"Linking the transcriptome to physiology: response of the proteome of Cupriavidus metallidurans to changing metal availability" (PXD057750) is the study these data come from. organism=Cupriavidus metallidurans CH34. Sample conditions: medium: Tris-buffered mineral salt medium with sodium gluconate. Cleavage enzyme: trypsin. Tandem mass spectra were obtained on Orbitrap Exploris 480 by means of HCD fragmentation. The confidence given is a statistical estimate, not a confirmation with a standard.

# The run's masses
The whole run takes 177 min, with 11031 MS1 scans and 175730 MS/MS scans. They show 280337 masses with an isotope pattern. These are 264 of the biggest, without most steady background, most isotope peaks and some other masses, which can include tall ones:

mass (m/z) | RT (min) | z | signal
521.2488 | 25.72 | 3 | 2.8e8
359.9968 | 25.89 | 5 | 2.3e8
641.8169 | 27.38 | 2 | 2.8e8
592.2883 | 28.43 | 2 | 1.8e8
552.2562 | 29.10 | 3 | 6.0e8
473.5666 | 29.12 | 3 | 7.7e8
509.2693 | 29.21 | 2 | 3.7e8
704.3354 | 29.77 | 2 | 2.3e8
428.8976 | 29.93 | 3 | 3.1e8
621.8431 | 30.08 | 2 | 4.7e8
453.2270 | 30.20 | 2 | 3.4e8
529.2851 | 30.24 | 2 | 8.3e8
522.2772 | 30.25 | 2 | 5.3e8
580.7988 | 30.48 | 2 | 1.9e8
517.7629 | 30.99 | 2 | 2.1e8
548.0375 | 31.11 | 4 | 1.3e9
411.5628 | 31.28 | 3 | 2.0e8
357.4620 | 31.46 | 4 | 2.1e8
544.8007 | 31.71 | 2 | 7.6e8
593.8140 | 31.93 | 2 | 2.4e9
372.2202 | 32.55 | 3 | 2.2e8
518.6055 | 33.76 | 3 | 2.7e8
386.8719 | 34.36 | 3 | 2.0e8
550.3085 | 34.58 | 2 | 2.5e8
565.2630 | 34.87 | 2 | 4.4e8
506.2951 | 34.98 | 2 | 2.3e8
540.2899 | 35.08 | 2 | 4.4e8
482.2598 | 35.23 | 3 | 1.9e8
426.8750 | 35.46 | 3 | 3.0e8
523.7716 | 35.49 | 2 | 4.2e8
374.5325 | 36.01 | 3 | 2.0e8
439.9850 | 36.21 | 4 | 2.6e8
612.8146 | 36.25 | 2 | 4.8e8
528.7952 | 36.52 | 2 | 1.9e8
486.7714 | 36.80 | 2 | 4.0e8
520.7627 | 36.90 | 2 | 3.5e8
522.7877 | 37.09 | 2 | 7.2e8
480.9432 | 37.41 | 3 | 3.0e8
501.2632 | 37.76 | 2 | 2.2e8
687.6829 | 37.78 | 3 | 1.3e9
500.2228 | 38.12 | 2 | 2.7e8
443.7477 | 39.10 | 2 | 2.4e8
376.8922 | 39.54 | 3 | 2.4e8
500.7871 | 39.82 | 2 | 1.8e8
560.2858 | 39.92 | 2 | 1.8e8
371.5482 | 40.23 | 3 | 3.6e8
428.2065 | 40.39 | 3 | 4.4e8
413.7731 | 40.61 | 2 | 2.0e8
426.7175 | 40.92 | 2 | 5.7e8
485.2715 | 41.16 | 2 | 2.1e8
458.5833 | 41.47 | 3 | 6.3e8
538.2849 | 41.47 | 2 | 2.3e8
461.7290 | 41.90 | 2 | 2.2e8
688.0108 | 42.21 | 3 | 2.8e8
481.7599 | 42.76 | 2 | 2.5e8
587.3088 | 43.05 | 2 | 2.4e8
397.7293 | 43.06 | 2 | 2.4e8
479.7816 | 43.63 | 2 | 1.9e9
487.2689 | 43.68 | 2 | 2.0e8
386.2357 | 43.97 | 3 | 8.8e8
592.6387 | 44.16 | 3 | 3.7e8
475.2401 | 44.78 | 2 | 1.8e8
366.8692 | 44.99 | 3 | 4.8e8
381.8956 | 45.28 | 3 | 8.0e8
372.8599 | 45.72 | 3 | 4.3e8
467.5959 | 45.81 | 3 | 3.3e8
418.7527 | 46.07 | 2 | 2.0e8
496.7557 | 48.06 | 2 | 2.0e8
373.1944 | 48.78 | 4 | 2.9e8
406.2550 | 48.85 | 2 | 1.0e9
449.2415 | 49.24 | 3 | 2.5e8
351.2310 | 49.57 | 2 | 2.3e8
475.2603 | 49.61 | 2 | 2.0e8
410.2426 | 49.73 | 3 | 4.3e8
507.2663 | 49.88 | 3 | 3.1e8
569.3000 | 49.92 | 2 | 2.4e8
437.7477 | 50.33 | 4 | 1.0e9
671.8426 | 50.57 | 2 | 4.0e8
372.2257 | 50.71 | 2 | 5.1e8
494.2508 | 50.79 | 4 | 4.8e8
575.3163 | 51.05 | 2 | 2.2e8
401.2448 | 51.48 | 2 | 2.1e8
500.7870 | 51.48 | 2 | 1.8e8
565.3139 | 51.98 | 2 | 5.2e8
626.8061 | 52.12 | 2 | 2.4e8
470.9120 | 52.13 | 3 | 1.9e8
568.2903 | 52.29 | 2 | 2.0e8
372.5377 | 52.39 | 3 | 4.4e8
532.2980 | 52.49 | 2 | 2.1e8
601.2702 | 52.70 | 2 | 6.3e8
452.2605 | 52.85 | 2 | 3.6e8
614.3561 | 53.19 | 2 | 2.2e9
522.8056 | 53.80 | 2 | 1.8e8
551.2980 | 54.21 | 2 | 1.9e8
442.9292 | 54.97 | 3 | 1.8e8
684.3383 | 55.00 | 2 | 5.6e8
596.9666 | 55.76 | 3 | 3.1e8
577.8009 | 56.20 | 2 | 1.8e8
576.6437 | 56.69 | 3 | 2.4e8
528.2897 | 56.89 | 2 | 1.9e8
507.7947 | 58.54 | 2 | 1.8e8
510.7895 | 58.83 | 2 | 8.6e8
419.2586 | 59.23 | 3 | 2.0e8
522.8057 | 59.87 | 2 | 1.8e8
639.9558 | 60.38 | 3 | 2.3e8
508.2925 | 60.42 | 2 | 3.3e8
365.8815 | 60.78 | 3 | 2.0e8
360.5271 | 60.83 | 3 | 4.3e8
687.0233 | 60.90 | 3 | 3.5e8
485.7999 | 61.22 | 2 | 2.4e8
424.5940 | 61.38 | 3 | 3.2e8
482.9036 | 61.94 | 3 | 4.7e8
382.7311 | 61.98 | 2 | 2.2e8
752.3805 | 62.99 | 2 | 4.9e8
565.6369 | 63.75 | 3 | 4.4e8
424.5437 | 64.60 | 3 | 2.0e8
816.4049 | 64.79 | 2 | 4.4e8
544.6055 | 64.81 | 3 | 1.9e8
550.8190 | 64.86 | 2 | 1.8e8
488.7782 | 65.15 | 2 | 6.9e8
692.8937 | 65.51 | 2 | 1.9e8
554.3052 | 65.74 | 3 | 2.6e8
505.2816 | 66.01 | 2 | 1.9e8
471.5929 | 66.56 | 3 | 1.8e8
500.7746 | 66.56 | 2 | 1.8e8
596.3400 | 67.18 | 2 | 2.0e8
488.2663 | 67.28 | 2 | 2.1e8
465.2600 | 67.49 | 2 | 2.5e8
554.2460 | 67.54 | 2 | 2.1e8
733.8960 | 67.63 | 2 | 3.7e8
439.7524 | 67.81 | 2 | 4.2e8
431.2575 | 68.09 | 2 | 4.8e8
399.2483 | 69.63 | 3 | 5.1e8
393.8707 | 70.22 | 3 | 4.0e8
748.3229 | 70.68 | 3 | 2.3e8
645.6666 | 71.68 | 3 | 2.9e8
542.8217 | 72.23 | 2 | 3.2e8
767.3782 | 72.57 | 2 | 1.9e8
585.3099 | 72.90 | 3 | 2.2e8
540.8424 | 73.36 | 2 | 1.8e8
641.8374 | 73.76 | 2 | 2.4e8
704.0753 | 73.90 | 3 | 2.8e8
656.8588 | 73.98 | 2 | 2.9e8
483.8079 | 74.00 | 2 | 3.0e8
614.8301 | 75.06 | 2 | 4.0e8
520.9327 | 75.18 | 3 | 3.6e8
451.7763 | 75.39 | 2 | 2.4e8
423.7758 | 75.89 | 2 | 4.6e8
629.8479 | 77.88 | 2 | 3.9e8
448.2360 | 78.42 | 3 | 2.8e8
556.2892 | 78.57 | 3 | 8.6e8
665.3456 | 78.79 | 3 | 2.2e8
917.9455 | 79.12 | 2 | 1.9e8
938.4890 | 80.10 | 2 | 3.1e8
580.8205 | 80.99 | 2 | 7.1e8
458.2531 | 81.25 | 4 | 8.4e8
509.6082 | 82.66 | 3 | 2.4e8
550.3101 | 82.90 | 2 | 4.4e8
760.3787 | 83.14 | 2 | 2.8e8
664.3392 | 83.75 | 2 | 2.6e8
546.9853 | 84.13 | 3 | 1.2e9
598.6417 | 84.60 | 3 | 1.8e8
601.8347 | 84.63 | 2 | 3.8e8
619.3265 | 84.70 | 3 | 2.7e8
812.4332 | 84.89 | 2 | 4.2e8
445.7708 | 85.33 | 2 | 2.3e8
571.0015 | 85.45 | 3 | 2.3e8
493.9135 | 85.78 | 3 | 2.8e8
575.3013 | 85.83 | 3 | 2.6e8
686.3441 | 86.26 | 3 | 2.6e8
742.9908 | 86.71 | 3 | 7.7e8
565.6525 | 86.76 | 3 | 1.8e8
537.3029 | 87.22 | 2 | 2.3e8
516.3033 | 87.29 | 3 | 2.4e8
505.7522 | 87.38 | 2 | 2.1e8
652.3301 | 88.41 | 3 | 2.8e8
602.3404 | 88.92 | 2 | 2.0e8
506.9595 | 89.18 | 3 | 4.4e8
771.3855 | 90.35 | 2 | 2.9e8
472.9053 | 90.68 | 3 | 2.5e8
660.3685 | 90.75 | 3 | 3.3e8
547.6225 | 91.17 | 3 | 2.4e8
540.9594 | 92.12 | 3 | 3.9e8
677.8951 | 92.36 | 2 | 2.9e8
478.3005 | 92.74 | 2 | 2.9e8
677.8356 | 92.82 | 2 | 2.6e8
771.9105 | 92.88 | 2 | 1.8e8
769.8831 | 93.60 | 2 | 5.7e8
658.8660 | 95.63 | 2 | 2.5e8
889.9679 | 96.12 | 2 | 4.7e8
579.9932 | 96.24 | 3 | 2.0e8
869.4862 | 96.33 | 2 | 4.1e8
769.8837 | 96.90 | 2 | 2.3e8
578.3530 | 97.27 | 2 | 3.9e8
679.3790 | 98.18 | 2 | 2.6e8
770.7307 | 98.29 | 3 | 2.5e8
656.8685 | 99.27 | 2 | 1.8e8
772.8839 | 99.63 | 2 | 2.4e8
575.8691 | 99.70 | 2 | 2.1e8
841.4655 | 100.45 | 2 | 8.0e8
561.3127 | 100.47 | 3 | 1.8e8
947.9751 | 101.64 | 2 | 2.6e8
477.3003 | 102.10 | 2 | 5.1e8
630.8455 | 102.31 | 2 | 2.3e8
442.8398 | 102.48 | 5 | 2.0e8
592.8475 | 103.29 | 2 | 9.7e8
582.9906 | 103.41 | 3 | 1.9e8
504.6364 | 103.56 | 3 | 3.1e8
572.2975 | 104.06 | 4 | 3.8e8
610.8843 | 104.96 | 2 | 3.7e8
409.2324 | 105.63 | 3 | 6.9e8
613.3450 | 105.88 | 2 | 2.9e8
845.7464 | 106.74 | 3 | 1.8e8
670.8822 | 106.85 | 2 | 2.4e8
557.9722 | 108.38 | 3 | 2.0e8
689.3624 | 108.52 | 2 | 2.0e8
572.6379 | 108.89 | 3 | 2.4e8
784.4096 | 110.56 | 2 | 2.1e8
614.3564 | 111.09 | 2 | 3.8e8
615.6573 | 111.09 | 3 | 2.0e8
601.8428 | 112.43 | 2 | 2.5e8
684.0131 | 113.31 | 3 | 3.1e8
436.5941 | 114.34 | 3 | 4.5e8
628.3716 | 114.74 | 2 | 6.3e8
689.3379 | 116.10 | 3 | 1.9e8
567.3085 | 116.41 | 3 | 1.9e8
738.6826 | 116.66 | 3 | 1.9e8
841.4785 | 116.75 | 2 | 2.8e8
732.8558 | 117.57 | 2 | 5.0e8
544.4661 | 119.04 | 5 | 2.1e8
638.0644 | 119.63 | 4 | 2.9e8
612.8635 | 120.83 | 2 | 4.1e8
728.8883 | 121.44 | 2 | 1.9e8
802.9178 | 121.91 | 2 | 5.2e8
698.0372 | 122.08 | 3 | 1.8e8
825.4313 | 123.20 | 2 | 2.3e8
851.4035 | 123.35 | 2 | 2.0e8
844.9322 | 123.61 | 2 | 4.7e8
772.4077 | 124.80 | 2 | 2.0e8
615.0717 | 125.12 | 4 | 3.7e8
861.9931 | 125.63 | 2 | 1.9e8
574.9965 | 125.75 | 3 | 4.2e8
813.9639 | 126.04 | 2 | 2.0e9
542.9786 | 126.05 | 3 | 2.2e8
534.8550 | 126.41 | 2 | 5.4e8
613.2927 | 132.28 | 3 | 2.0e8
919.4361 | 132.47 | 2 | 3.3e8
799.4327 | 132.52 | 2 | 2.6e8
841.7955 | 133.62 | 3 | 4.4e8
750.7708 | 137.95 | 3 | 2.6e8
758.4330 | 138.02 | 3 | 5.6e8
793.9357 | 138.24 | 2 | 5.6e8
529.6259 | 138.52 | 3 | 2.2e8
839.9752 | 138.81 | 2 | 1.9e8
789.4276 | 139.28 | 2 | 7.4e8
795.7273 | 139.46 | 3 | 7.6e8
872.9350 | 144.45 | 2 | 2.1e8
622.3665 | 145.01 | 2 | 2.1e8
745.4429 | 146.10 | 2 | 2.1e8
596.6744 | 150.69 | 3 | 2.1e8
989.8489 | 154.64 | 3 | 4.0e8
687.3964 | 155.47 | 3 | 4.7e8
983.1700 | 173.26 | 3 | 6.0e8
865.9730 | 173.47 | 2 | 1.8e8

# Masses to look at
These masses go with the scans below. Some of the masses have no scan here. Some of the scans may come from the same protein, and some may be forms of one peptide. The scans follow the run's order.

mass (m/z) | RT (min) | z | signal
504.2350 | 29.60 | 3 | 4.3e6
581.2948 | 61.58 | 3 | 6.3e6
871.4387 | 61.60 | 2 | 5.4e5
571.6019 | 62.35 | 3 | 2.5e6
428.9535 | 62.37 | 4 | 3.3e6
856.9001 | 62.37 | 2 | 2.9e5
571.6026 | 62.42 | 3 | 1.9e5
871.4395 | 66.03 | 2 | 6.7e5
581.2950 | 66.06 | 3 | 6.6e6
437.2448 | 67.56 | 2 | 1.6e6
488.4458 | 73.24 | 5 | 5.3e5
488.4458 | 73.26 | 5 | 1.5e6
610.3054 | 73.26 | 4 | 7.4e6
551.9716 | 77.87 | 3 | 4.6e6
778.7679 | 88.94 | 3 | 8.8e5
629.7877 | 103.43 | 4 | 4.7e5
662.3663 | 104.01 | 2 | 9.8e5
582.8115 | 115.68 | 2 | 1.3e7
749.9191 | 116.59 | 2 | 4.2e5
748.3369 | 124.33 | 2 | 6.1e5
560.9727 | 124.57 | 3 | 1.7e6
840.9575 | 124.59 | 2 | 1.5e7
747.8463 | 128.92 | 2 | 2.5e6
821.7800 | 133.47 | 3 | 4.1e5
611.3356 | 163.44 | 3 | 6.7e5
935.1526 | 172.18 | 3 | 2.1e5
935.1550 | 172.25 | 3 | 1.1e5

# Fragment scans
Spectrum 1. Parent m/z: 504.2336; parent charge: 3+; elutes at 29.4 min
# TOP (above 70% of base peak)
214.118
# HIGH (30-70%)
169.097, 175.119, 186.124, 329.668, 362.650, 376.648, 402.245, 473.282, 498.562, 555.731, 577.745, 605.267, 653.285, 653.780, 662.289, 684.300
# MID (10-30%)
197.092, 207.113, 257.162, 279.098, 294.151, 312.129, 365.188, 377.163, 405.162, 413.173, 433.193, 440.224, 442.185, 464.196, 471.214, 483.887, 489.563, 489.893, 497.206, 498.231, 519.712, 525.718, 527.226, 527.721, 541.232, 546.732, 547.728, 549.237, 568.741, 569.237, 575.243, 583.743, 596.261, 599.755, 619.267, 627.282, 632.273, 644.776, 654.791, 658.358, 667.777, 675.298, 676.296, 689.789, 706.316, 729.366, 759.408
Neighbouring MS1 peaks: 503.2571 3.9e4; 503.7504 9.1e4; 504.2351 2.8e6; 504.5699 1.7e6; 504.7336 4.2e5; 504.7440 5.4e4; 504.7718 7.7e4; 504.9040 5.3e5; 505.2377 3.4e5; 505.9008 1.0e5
Interpreted peaks: y1 +R (175.119), y5 (627.282), precursor-H2O^3 (498.231), precursor-NH3^3 (498.562)
Candidate: FADFNAAFGFM[Oxidation]TR
ID confidence: possible, 60%

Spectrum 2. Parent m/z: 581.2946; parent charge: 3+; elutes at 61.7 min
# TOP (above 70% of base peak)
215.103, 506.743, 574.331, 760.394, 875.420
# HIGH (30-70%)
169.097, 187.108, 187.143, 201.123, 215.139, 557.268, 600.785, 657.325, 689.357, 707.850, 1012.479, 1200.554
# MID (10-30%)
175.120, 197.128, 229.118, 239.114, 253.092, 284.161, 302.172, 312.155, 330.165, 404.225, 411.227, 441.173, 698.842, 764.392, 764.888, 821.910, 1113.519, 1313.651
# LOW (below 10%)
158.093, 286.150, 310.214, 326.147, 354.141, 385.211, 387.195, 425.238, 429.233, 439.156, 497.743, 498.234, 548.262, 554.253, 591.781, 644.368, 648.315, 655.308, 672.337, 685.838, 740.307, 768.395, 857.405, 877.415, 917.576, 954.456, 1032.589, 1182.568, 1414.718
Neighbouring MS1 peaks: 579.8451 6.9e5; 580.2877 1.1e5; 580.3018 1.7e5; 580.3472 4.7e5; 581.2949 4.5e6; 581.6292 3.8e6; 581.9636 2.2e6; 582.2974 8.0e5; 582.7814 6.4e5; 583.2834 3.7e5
Interpreted peaks: y1 +R (175.120), y3 +TQ (404.225), y5 +GL (574.331), y6 +N[Deamidated] (689.357), y7 +A (760.394), y8 +D (875.420), y9 +H (1012.479), y9^2 (506.743), y10 +T (1113.519), y10^2 (557.268), y11 +S (1200.554), y11^2 (600.785), y12 +L (1313.651), y12^2 (657.325), y13^2 +T (707.850), y14^2 +I (764.392), y15^2 +D (821.910), b2 +VD (215.103), b4 +IT (429.233), y1-NH3 (158.093), y2-NH3 (286.150), y3-NH3 (387.195), y6-NH3 (672.337), y8-H2O (857.405), y9-H2O^2 (497.743), y9-NH3^2 (498.234), y10-H2O^2 (548.262), y11-H2O^2 (591.781), y12-H2O^2 (648.315), y13-H2O^2 (698.842), b4-H2O (411.227), a2 (187.108), IT-CO internal (187.143), IT-H2O internal (197.128), LS internal (201.123), IT internal (215.139), DI internal (229.118), TH internal (239.114), HD internal (253.092), TLS-H2O internal (284.161), TLS internal (302.172), DIT-H2O internal (312.155), STH internal (326.147), DIT internal (330.165), THD internal (354.141), HDAN[Deamidated] internal (439.156), STHD internal (441.173), y14^2 isotope (764.888)
Candidate: VDITLSTHDAN[Deamidated]GLTQR
ID confidence: confident, 99%

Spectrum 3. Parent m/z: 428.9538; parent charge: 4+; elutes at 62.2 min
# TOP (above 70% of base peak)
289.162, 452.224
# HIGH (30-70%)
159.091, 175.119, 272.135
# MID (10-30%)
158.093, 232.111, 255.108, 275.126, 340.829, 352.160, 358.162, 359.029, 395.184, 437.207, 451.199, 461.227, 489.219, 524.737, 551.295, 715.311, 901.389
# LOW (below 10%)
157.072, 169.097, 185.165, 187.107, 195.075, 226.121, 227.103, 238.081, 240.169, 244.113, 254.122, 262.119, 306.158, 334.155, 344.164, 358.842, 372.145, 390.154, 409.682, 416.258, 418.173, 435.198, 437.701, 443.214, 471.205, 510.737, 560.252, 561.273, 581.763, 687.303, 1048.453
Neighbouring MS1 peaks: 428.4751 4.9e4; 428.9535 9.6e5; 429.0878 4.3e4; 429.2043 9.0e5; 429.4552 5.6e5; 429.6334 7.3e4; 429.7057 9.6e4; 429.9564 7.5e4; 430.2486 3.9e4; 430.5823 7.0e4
Interpreted peaks: y1 +R (175.119), y2 +N (289.162), y3 +Y (452.224), y4 +V (551.295), b3 +VDH (352.160), b4 +H (489.219), b6 +PE (715.311), b6^2 (358.162), b7 +W (901.389), b7^2 (451.199), b8 +F (1048.453), b8^2 (524.737), b9^2 +N (581.763), y1-NH3 (158.093), y2-NH3 (272.135), y3-NH3 (435.198), b3-H2O (334.155), b4-H2O (471.205), a2 (187.107), a4 (461.227), PE internal (227.103), FN internal (262.119), HH internal (275.126), DHH internal (390.154), PEWF internal (560.252), immonium W (159.091)
Candidate: VDHHPEWFNVYNR
ID confidence: confident, 99%

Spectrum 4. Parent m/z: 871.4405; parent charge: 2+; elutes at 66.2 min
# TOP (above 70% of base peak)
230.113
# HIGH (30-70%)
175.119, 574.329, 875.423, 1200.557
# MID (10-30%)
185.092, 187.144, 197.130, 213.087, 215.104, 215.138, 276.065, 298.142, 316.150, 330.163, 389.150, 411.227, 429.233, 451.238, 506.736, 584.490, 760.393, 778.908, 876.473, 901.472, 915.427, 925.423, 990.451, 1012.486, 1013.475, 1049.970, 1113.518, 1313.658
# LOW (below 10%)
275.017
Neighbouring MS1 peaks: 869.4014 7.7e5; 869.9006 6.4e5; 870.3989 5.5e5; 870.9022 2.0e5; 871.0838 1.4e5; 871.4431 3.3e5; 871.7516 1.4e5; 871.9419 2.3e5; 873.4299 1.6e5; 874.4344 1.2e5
The same neutral mass as scan 2, at another charge, but 5 min later. Shared peaks include scan 2's y5, y7, y8, y9, y9^2, y10, y11 and y12.
Interpreted peaks: y1 +R (175.119), y5 (574.329), y7 +AN[Deamidated] (760.393), y8 +D (875.423), y9 +H (1012.486), y9^2 (506.736), y10 +T (1113.518), y11 +S (1200.557), y12 +L (1313.658), b2 +VD (215.104), b4 +IT (429.233), b4-H2O (411.227), IT-CO internal (187.144), IT-H2O internal (197.130), IT internal (215.138), TQ internal (230.113), DIT internal (330.163)
Candidate: VDITLSTHDAN[Deamidated]GLTQR
ID confidence: probable, 95%

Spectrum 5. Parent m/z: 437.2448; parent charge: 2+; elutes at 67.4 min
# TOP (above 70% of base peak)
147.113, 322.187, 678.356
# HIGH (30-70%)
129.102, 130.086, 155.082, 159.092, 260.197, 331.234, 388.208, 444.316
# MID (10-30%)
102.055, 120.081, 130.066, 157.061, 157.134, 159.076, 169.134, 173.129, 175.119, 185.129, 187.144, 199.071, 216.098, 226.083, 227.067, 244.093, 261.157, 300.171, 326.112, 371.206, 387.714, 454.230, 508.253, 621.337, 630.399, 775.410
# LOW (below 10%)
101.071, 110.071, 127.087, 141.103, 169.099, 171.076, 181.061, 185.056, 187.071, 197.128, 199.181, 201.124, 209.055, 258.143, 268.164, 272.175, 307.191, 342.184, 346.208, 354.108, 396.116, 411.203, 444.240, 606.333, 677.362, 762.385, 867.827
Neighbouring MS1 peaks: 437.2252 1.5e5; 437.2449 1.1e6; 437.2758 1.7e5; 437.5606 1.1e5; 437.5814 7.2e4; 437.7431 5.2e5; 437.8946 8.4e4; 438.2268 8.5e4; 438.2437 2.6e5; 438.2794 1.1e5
Interpreted peaks: y1 +K (147.113), y2 +I (260.197), y3 +A (331.234), y4 +L (444.316), y5 +W (630.399), b2 +NE (244.093), y1-H2O (129.102), y1-NH3 (130.086), y5-NH3^2 (307.191), b2-H2O (226.083), b2-NH3 (227.067), a2 (216.098), WLA internal (371.206), immonium E (102.055), immonium W (159.092)
Candidate: NEWLAIK
ID confidence: confident, 99%

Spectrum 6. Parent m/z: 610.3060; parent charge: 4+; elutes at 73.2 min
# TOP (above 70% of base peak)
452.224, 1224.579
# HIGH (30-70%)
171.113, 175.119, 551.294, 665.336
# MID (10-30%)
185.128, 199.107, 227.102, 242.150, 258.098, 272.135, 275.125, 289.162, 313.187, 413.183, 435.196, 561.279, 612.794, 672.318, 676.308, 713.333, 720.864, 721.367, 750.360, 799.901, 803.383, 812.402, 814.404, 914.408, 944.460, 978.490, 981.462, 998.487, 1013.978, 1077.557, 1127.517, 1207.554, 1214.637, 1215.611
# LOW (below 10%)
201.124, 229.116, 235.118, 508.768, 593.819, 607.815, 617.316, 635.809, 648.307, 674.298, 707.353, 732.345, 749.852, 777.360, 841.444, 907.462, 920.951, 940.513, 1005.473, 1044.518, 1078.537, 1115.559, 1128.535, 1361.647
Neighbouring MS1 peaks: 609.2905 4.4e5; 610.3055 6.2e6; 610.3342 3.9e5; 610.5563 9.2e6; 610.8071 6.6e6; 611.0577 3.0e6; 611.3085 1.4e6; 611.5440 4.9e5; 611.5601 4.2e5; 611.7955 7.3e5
Against scan 3, this peptide measures about 725.41 Da heavier. Recurring here: that scan's y1, y2, y3 and y4. Moved by the same mass, divided by the ion's charge: that scan's b4 to 1214.637 (b11 here), b6^2 to 720.864 (b13^2 here), b9^2 to 944.460 (b16^2 here).
Interpreted peaks: y1 +R (175.119), y2 +N (289.162), y3 +Y (452.224), y4 +V (551.294), y5 +N (665.336), y6 +F (812.402), y7 +W (998.487), y8 +E (1127.517), y9 +P (1224.579), y9^2 (612.794), y10 +H (1361.647), y11^2 +H (749.852), y14^2 +KVD (920.951), y16^2 +AD (1013.978), b2 +VA (171.113), b9 (940.513), b11 +HH (1214.637), b11^2 (607.815), b13^2 +PE (720.864), b16^2 +WFN (944.460), y2-NH3 (272.135), y3-NH3 (435.196), y5-NH3 (648.307), y7-NH3 (981.462), y9-NH3 (1207.554), y10-H2O^2 (672.318), y16-NH3^2 (1005.473), AL internal (185.128), PE-CO internal (199.107), PE internal (227.102), HP internal (235.118), LQ internal (242.150), HH internal (275.125), ALQ internal (313.187), PEW internal (413.183), PEWFN internal (674.298), b13^2 isotope (721.367), y11^2 isotope (750.360)
Candidate: VALQADKVDHHPEWFNVYNR
ID confidence: confident, 99%

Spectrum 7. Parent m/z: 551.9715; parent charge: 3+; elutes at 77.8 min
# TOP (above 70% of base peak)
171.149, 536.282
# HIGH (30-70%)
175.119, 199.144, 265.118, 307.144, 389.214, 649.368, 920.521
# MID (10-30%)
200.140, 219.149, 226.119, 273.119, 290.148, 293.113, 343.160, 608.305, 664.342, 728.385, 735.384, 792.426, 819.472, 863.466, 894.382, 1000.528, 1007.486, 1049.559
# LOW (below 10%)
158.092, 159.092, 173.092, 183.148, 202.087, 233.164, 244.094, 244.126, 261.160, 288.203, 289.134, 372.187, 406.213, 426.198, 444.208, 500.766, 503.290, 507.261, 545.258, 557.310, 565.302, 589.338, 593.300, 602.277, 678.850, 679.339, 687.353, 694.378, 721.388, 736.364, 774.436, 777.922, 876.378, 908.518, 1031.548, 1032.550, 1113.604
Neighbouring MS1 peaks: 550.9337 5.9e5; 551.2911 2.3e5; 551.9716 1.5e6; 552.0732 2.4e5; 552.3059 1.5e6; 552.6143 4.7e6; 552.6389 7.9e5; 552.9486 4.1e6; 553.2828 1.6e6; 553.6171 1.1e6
Interpreted peaks: y2 +C[Carbamidomethyl]K (307.144), y3 +V (406.213), y4 +T (507.261), y5 +T (608.305), y6 +I (721.388), y7 +A (792.426), y8 +A (863.466), y9 +H (1000.528), y9^2 (500.766), y10 +L (1113.604), y10^2 (557.310), y12^2 +DQ (678.850), y13^2 +V (728.385), y14^2 +V (777.922), b2 +VV (199.144), y2-H2O (289.134), a2 (171.149), VDQ internal (343.160)
Candidate: VVVDQLHAAITTVC[Carbamidomethyl]K
ID confidence: confident, 99%
Likely also present: YEADKETGLLFVDR [z=3] - y1 (175.119), y2 (290.148), b2 (293.113), y3 (389.214), y4 (536.282), y5 (649.368), y7 (819.472), b8 (894.382), y8 (920.521), y9 (1049.559)

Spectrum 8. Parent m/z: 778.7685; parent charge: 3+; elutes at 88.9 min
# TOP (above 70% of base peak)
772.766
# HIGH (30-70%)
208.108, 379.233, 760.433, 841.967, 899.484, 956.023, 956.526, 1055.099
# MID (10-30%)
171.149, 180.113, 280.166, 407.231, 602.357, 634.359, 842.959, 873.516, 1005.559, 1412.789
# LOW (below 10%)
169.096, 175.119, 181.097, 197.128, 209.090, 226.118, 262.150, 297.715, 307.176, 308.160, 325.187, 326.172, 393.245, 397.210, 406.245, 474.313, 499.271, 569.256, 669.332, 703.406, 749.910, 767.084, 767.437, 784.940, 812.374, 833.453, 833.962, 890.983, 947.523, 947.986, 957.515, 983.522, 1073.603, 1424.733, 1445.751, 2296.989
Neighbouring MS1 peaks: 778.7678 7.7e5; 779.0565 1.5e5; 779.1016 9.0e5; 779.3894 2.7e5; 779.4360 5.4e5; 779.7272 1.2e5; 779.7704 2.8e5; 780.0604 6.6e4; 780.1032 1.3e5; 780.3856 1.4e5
Interpreted peaks: y1 +R (175.119), y2 +S (262.150), y5 +QLV (602.357), y6 +T (703.406), y7 +G (760.433), y8 +I (873.516), y14 (1412.789), y15^2 +R (784.940), y16^2 +N (841.967), y17^2 +D (899.484), y18^2 +I (956.023), y19^2 +V (1005.559), y20^2 +V (1055.099), b2 +QP (226.118), b3 +V (325.187), y16-NH3^2 (833.453), y18-NH3^2 (947.523), b2-H2O (208.108), b2-NH3 (209.090), b3-H2O (307.176), b3-NH3 (308.160), b4-H2O (406.245), b4-NH3 (407.231), b6-H2O (634.359), precursor-H2O^3 (772.766), PV internal (197.128), y16-NH3^2 isotope (833.962), y18^2 isotope (956.526)
Candidate: QPVVIDNRPGANSLIGTQLVSR
ID confidence: confident, 99%

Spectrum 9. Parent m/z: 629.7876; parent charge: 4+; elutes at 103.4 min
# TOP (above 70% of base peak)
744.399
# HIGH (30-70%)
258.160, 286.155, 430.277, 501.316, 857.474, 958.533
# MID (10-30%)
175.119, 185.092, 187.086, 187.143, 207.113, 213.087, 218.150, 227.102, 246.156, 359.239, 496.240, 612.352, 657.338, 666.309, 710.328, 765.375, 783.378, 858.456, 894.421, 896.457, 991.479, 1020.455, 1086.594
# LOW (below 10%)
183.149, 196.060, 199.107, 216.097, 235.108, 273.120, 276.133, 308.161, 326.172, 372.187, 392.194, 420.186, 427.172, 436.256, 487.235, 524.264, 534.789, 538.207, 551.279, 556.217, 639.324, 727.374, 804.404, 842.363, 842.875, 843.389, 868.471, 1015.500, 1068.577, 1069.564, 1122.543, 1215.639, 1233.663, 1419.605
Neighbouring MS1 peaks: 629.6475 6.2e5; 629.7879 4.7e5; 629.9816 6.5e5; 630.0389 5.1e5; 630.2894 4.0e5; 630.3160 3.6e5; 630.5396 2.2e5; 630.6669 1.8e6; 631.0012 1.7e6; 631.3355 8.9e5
Interpreted peaks: y1 +R (175.119), y2 +A (246.156), y4 +MF (524.264), y6 +GE (710.328), y8 +YF (1020.455), y15^2 (842.363), b2 +DP (213.087), b3 +L (326.172), b3-H2O (308.161), a2 (185.092)
Candidate: DPLSFATTGHASSSHYFGEMFAR
ID confidence: probable, 90%

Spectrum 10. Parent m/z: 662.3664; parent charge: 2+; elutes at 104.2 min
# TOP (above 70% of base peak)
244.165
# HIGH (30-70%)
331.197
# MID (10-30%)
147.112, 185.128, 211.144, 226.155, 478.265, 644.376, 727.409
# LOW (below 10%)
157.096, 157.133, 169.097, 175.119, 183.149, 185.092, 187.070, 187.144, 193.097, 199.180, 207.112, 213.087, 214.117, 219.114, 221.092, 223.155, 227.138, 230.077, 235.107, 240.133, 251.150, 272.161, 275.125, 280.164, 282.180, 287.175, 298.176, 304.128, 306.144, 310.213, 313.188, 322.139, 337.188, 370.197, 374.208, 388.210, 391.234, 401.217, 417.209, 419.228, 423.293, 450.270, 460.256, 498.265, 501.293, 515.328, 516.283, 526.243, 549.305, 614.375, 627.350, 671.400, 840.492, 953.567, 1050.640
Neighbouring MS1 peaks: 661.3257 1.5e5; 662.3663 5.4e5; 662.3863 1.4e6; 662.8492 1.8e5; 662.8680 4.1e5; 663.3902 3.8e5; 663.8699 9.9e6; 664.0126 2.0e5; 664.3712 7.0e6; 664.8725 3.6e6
Interpreted peaks: y1 +R (175.119), y5 (515.328), y7 +PD (727.409), y8 +I (840.492), y9 +I (953.567), y10 +P (1050.640), b2 +GE (187.070)
Candidate: GESPIIPDLIGGR
ID confidence: probable, 90%

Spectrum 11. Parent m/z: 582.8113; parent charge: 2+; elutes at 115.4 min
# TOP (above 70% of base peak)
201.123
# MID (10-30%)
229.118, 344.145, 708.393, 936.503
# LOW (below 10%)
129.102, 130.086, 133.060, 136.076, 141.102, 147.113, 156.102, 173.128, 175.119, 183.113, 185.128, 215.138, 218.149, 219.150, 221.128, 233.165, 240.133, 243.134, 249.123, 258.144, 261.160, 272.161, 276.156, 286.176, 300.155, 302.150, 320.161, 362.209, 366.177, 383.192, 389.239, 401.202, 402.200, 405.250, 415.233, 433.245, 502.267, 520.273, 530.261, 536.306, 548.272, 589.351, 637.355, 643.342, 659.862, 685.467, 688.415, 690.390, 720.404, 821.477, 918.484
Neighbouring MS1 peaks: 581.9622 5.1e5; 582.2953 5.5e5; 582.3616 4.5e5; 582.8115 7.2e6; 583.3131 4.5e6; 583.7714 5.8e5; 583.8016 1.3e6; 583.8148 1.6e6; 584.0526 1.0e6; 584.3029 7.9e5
Interpreted peaks: y1 +K (147.113), y2 +E (276.156), y3 +I (389.239), y4 +F (536.306), y5 +T (637.355), y6 +A (708.393), y7 +L (821.477), y8 +D (936.503), b2 +DI (229.118), b3 +D (344.145), y1-H2O (129.102), y1-NH3 (130.086), y2-H2O (258.144), a2 (201.123), LA internal (185.128), IE-CO internal (215.138), TF-CO internal (221.128), FI-CO internal (233.165), IE internal (243.134), TF internal (249.123), FI internal (261.160), LAT internal (286.176), DLA internal (300.155), ATF-H2O internal (302.150), ATF internal (320.161), TFI internal (362.209), DLAT internal (401.202), LATF internal (433.245)
Candidate: DIDLATFIEK
ID confidence: confident, 99%

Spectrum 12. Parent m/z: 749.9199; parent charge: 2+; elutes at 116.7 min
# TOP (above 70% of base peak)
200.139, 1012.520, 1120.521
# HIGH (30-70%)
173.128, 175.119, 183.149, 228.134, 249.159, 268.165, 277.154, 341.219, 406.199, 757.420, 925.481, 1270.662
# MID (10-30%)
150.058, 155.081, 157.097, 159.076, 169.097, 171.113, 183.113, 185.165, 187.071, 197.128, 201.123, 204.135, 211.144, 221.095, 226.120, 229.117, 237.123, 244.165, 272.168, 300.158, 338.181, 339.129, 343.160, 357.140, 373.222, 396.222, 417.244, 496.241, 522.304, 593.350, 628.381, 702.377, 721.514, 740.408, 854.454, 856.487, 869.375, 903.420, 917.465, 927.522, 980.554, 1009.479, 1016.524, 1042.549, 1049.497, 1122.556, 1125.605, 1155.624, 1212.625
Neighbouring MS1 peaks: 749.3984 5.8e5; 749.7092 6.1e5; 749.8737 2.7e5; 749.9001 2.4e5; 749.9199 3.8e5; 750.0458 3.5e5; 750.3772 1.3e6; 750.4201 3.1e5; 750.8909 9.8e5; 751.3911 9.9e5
Interpreted peaks: y2 +PK (244.165), y3 +P (341.219), y9 (980.554), b2 +IY (277.154), b3 +E (406.199), a2 (249.159)
Candidate: IYEIPAVWSVPPK
ID confidence: possible, 40%
Likely also present: NIDLDAVEAAITPR [z=2] - y1 (175.119), b2 (228.134), b3 (343.160), y3 (373.222), y6 (628.381), y7 (757.420), y8 (856.487), y9 (927.522), y10 (1042.549), y12 (1270.662)

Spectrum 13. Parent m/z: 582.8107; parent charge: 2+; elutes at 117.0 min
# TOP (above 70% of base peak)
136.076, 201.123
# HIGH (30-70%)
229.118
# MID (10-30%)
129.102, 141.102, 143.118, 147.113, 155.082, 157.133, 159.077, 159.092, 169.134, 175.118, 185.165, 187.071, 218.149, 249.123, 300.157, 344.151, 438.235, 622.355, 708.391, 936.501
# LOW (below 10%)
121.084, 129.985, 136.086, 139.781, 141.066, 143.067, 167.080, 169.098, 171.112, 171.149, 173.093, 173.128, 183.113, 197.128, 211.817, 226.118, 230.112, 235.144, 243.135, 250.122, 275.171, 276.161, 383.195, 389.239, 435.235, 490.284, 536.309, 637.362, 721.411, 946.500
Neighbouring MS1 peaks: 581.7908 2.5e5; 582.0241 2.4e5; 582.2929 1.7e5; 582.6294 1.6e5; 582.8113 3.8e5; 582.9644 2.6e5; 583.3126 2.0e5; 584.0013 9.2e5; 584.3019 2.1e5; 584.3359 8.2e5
Same precursor as scan 11, but 2 min later. Recurring here: that scan's b3, y1, y2, y3, y4, y5, y6 and y8.
Interpreted peaks: y1 +K (147.113), y2 +E (276.161), y3 +I (389.239), y4 +F (536.309), y5 +T (637.362), y6 +A (708.391), y8 +DL (936.501), b2 +DI (229.118), b3 +D (344.151), y1-H2O (129.102), a2 (201.123), DLA internal (300.157)
Candidate: DIDLATFIEK
ID confidence: confident, 99%

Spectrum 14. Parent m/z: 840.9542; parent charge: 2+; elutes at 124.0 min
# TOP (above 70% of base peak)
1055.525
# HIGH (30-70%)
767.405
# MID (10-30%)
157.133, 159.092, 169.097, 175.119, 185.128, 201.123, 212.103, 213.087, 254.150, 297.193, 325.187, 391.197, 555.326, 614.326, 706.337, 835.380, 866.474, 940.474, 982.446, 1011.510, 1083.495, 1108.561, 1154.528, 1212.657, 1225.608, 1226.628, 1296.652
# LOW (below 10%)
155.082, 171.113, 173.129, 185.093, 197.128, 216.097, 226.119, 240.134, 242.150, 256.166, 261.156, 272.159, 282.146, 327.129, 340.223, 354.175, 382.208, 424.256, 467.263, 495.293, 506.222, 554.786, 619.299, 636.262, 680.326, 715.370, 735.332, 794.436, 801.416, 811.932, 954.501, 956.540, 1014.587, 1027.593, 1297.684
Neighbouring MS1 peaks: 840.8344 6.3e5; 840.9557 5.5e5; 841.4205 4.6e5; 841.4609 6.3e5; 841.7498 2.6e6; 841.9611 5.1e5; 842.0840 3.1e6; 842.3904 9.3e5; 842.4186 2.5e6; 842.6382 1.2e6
Interpreted peaks: y1 +R (175.119), y5 (614.326), y6 +T (715.370), y9 +PGW (1055.525), y12 +AGL (1296.652), b3 +ASL (272.159), b3-H2O (254.150), b6-H2O (495.293), LAG internal (242.150), PVQ internal (325.187), immonium W (159.092)
Candidate: ASLLAGLPGWTPVQDR
ID confidence: probable, 90%
Likely also present: AAPGGIPTTVAFSQAATFESLDTDR [z=3] - b3 (240.134), b5 (354.175), b6 (467.263), y4 (506.222), y5 (619.299), y6 (706.337), y7 (835.380), y8 (982.446), y9 (1083.495), y10 (1154.528)

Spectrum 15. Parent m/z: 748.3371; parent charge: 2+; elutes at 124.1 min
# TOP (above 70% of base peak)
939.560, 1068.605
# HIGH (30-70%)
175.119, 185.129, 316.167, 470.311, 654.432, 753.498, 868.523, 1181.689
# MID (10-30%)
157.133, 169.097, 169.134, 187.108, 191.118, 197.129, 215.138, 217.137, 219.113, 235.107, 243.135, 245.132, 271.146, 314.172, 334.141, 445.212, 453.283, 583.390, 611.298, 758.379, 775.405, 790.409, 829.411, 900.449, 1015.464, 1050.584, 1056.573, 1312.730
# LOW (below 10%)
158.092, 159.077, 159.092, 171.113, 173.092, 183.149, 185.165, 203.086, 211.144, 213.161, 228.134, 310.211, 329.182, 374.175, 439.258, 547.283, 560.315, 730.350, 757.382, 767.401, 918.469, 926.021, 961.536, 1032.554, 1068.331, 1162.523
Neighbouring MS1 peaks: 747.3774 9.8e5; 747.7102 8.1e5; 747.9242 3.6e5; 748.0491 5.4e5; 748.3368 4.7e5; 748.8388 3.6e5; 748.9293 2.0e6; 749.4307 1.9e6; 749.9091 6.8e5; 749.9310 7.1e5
Interpreted peaks: y1 +R (175.119), y5 (611.298), y6 +F (758.379), y7 +A (829.411), y8 +A (900.449), y9 +N[Deamidated] (1015.464), y10 +F (1162.523), b2 +FA (219.113), b3 +D (334.141), y1-NH3 (158.092), a2 (191.118)
Candidate: FADFN[Deamidated]AAFGFMTR
ID confidence: confident, 99%

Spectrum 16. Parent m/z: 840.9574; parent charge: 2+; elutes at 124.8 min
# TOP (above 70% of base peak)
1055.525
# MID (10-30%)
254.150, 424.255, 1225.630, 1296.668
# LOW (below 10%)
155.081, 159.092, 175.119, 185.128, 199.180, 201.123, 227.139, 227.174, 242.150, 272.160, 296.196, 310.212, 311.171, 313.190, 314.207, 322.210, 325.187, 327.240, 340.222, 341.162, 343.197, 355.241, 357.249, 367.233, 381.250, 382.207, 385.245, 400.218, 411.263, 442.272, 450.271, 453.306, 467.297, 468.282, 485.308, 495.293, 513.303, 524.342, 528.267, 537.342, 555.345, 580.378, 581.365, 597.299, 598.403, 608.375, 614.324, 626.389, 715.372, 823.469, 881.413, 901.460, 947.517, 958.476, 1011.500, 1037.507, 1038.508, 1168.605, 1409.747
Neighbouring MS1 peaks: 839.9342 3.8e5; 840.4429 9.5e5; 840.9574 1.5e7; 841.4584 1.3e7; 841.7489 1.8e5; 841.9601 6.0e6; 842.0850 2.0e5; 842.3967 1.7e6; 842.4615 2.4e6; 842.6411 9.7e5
Same precursor as scan 14. Shared peaks include scan 14's b3, y1, y5, y6, y9 and y12.
Interpreted peaks: y1 +R (175.119), y5 (614.324), y6 +T (715.372), y7 +W (901.460), y8 +G (958.476), y9 +P (1055.525), y9^2 (528.267), y10 +L (1168.605), y11 +G (1225.630), y12 +A (1296.668), y13 +L (1409.747), b3 +ASL (272.160), b4 +L (385.245), b6 +AG (513.303), b7 +L (626.389), y5-NH3 (597.299), y9-H2O (1037.507), y9-NH3 (1038.508), b3-H2O (254.150), b4-H2O (367.233), b6-H2O (495.293), b7-H2O (608.375), a4 (357.249), a6 (485.308), PG internal (155.081), LA internal (185.128), LL-CO internal (199.180), SL internal (201.123), LL internal (227.174), LAG internal (242.150), SLL-H2O internal (296.196), SLL internal (314.207), PVQ internal (325.187), PGW internal (341.162), immonium W (159.092)
Candidate: ASLLAGLPGWTPVQDR
ID confidence: confident, 99%

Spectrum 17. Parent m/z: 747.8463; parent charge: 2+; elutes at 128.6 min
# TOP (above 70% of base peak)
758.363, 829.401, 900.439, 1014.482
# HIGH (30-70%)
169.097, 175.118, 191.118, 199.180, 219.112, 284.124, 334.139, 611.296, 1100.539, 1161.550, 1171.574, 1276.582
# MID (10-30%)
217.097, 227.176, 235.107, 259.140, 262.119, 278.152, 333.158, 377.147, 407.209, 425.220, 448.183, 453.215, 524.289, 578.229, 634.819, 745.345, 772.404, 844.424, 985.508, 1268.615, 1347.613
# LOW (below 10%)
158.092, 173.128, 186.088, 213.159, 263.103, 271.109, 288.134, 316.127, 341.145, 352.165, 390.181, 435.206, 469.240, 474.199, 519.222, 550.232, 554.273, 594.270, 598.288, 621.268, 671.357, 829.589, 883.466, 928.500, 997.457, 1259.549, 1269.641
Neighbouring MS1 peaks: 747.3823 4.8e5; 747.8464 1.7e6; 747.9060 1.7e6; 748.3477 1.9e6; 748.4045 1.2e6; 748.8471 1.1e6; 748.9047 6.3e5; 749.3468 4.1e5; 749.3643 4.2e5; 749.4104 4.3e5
Compared with scan 15, this peptide measures about 0.98 Da lighter. Shared peaks include that scan's b2, b3, y1, y5, y6, y7 and y8. Shifted by that mass: that scan's y9 to 1014.482, y10 to 1161.550.
Interpreted peaks: y1 +R (175.118), y3 +MT (407.209), y4 +F (554.273), y5 +G (611.296), y6 +F (758.363), y7 +A (829.401), y8 +A (900.439), y9 +N (1014.482), y10 +F (1161.550), y11 +D (1276.582), y12 +A (1347.613), b2 +FA (219.112), b3 +D (334.139), y1-NH3 (158.092), y2-NH3 (259.140), y3-NH3 (390.181), y5-NH3 (594.270), y9-NH3 (997.457), y11-NH3 (1259.549), b3-H2O (316.127), b5-NH3 (578.229), a2 (191.118), NA internal (186.088), DF-CO internal (235.107), FN internal (262.119), DF internal (263.103), FNA internal (333.158), FGF internal (352.165), DFN internal (377.147), ADFN internal (448.183)
Candidate: FADFNAAFGFMTR
ID confidence: confident, 99%
Likely also present: LLPADGGVTFVFMK [z=2] - b2 (227.176), y2 (278.152), y3 (425.220), y4 (524.289), y5 (671.357), y6 (772.404), y8 (928.500), y10 (1100.539), y11 (1171.574)

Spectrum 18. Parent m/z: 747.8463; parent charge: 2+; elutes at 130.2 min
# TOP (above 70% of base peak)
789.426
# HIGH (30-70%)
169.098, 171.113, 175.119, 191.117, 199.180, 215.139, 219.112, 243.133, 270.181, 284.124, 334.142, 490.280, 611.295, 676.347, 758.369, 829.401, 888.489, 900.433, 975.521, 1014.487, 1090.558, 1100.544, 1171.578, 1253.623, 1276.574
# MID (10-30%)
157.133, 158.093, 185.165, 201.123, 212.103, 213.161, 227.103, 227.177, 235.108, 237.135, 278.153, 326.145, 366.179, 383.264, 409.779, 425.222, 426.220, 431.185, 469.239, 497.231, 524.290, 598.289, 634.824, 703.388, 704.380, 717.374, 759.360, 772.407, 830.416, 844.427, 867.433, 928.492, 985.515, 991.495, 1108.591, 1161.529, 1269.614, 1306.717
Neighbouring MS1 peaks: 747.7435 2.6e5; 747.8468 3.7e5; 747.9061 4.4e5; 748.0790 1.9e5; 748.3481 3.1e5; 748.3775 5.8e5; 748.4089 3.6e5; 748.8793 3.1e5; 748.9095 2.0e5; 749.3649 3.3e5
The same precursor as scan 17, but 2 min later. Recurring here: scan 17's y1, y5, y6, y7, y8, y9, y10 and y11.
Interpreted peaks: y1 +R (175.119), y5 (611.295), y6 +F (758.369), y7 +A (829.401), y8 +A (900.433), y9 +N (1014.487), y10 +F (1161.529), y11 +D (1276.574), b2 +FA (219.112), b3 +D (334.142), y1-NH3 (158.093), a2 (191.117)
Candidate: FADFNAAFGFMTR
ID confidence: confident, 99%
Likely also present: LLPADGGVTFVFMK [z=2] - b2 (227.177), y2 (278.153), y3 (425.222), y4 (524.290), y6 (772.407), y8 (928.492), y9 (985.515), y10 (1100.544), y11 (1171.578)

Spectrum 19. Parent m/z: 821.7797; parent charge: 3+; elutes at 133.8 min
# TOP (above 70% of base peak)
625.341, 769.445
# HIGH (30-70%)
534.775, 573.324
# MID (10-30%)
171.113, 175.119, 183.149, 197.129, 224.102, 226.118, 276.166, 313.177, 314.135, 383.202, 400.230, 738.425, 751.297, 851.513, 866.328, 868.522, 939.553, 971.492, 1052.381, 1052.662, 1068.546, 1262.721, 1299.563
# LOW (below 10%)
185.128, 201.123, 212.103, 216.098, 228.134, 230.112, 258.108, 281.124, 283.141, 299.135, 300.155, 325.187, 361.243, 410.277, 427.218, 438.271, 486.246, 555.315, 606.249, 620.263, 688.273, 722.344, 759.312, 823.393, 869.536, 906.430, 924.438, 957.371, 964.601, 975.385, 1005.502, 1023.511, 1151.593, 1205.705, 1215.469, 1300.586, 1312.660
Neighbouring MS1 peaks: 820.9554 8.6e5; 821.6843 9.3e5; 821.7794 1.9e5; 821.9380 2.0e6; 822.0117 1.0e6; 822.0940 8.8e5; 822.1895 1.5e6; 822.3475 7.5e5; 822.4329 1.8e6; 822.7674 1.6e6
Interpreted peaks: y1 +R (175.119), y10 (971.492), y10^2 (486.246), y11 +P (1068.546), y11^2 (534.775), y13 +PF (1312.660)
Candidate: WPSKPIMLVVPFPPGGQTDAVAR
ID confidence: possible, 60%

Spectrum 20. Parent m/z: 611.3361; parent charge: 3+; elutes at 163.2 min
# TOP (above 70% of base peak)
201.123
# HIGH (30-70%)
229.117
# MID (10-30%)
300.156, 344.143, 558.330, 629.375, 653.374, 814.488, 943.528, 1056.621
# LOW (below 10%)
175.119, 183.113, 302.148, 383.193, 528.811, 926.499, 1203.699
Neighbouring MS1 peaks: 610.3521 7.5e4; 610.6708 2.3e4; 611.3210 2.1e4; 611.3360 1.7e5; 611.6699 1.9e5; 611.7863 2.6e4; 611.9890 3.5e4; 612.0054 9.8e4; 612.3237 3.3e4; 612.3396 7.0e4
Compared with scan 11, the neutral mass is about 667.38 Da heavier. Shared peaks include that scan's b2 and b3. Moved by the same mass: that scan's y1 to 814.488 (y8 here), y2 to 943.528 (y9 here), y3 to 1056.621 (y10 here), y4 to 1203.699 (y11 here).
Interpreted peaks: y1 +R (175.119), y6 (558.330), y7 +A (629.375), y8 +K[Carbamidomethyl] (814.488), y9 +E (943.528), y10 +I (1056.621), y10^2 (528.811), y11 +F (1203.699), b2 +DI (229.117), b3 +D (344.143), y9-NH3 (926.499), a2 (201.123), DLA internal (300.156)
Candidate: DIDLATFIEK[Carbamidomethyl]AAAGLAR
ID confidence: likely, 75%

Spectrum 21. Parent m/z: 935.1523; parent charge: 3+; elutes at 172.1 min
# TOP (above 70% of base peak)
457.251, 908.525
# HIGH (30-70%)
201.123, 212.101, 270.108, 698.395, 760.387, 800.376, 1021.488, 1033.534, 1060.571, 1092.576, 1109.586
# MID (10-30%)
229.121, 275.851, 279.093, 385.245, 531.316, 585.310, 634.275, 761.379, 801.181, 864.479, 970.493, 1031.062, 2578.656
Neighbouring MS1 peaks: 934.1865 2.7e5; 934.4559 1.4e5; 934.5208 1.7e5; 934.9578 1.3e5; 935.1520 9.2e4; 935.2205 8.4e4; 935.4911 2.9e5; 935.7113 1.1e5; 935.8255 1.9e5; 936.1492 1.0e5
Interpreted peaks: y4 (457.251), y5 +Q (585.310), y6 +L (698.395), y8 +PI (908.525), y10 +SN (1109.586), y10-NH3 (1092.576), PDG internal (270.108), TALV internal (385.245)
Candidate: SAPDGYTLLFNMTALVSNPILQPNAR
ID confidence: possible, 60%

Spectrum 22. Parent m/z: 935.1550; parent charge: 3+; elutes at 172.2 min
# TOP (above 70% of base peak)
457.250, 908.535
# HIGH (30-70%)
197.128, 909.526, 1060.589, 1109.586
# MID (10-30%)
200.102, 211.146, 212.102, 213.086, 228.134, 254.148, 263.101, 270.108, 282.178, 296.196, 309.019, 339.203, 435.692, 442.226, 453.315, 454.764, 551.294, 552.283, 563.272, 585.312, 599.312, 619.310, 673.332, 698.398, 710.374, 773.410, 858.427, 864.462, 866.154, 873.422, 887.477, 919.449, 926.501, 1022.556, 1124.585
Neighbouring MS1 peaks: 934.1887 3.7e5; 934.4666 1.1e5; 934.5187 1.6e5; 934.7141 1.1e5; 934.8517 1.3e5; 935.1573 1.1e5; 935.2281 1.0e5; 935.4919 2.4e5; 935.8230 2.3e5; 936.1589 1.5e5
Interpreted peaks: y4 (457.250), y5 +Q (585.312), y6 +L (698.398), y8 +PI (908.535), y8^2 (454.764), y9 +N (1022.556), y10 +S (1109.586), a3 (228.134), PDG internal (270.108), LQP internal (339.203)
Candidate: SAPDGYTLLFNMTALVSNPILQPNAR
ID confidence: possible, 60%

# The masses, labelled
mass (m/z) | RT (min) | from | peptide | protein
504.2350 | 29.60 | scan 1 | FADFNAAFGFM[Oxidation]TR (uncertain) | phhB, if the peptide is right
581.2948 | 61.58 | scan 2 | VDITLSTHDAN[Deamidated]GLTQR | phhB
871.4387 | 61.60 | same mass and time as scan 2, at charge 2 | VDITLSTHDAN[Deamidated]GLTQR | phhB
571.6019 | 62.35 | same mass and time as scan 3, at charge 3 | VDHHPEWFNVYNR | phhB
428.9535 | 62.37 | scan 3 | VDHHPEWFNVYNR | phhB
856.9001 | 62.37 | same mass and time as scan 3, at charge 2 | VDHHPEWFNVYNR | phhB
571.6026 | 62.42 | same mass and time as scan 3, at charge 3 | VDHHPEWFNVYNR | phhB
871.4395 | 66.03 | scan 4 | VDITLSTHDAN[Deamidated]GLTQR | phhB
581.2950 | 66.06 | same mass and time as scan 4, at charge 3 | VDITLSTHDAN[Deamidated]GLTQR | phhB
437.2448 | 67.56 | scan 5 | NEWLAIK | bug
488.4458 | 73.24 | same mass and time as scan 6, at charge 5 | VALQADKVDHHPEWFNVYNR | phhB
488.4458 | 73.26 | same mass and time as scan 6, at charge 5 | VALQADKVDHHPEWFNVYNR | phhB
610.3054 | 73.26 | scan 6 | VALQADKVDHHPEWFNVYNR | phhB
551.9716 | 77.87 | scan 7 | VVVDQLHAAITTVC[Carbamidomethyl]K | bug
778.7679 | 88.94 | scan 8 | QPVVIDNRPGANSLIGTQLVSR | bug
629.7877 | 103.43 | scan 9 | DPLSFATTGHASSSHYFGEMFAR | bug
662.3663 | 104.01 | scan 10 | GESPIIPDLIGGR | bug
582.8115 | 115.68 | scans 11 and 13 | DIDLATFIEK | phhB
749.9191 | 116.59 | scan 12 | IYEIPAVWSVPPK (only a guess) | bug, if the peptide is right
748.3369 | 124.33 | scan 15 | FADFN[Deamidated]AAFGFMTR | phhB
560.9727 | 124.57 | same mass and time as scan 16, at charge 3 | ASLLAGLPGWTPVQDR | phhB
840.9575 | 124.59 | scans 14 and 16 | ASLLAGLPGWTPVQDR | phhB
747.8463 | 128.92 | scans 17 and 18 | FADFNAAFGFMTR | phhB
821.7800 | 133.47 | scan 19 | WPSKPIMLVVPFPPGGQTDAVAR (uncertain) | bug, if the peptide is right
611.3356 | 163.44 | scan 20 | DIDLATFIEK[Carbamidomethyl]AAAGLAR (uncertain) | phhB, if the peptide is right
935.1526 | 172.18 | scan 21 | SAPDGYTLLFNMTALVSNPILQPNAR (uncertain) | bug, if the peptide is right
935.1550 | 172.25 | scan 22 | SAPDGYTLLFNMTALVSNPILQPNAR (uncertain) | bug, if the peptide is right

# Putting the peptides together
- Scans 2, 3, 4, 6, 11, 13, 14, 15, 16, 17 and 18: 6 peptides of Putative pterin-4-alpha-carbinolamine dehydratase (phhB, Q1LHH0). These scans cover residues 36-51 and 60-118 of its 125 residues. Scans 1 and 20 may belong here too.
- Scans 5, 7, 8, 9 and 10: 5 peptides of Extra-cytoplasmic solute receptor protein (bug, Q1LBW4). These scans cover residues 60-81, 149-171, 184-196, 261-275 and 308-314 of its 322 residues. Scans 12, 19, 21 and 22 may belong here too.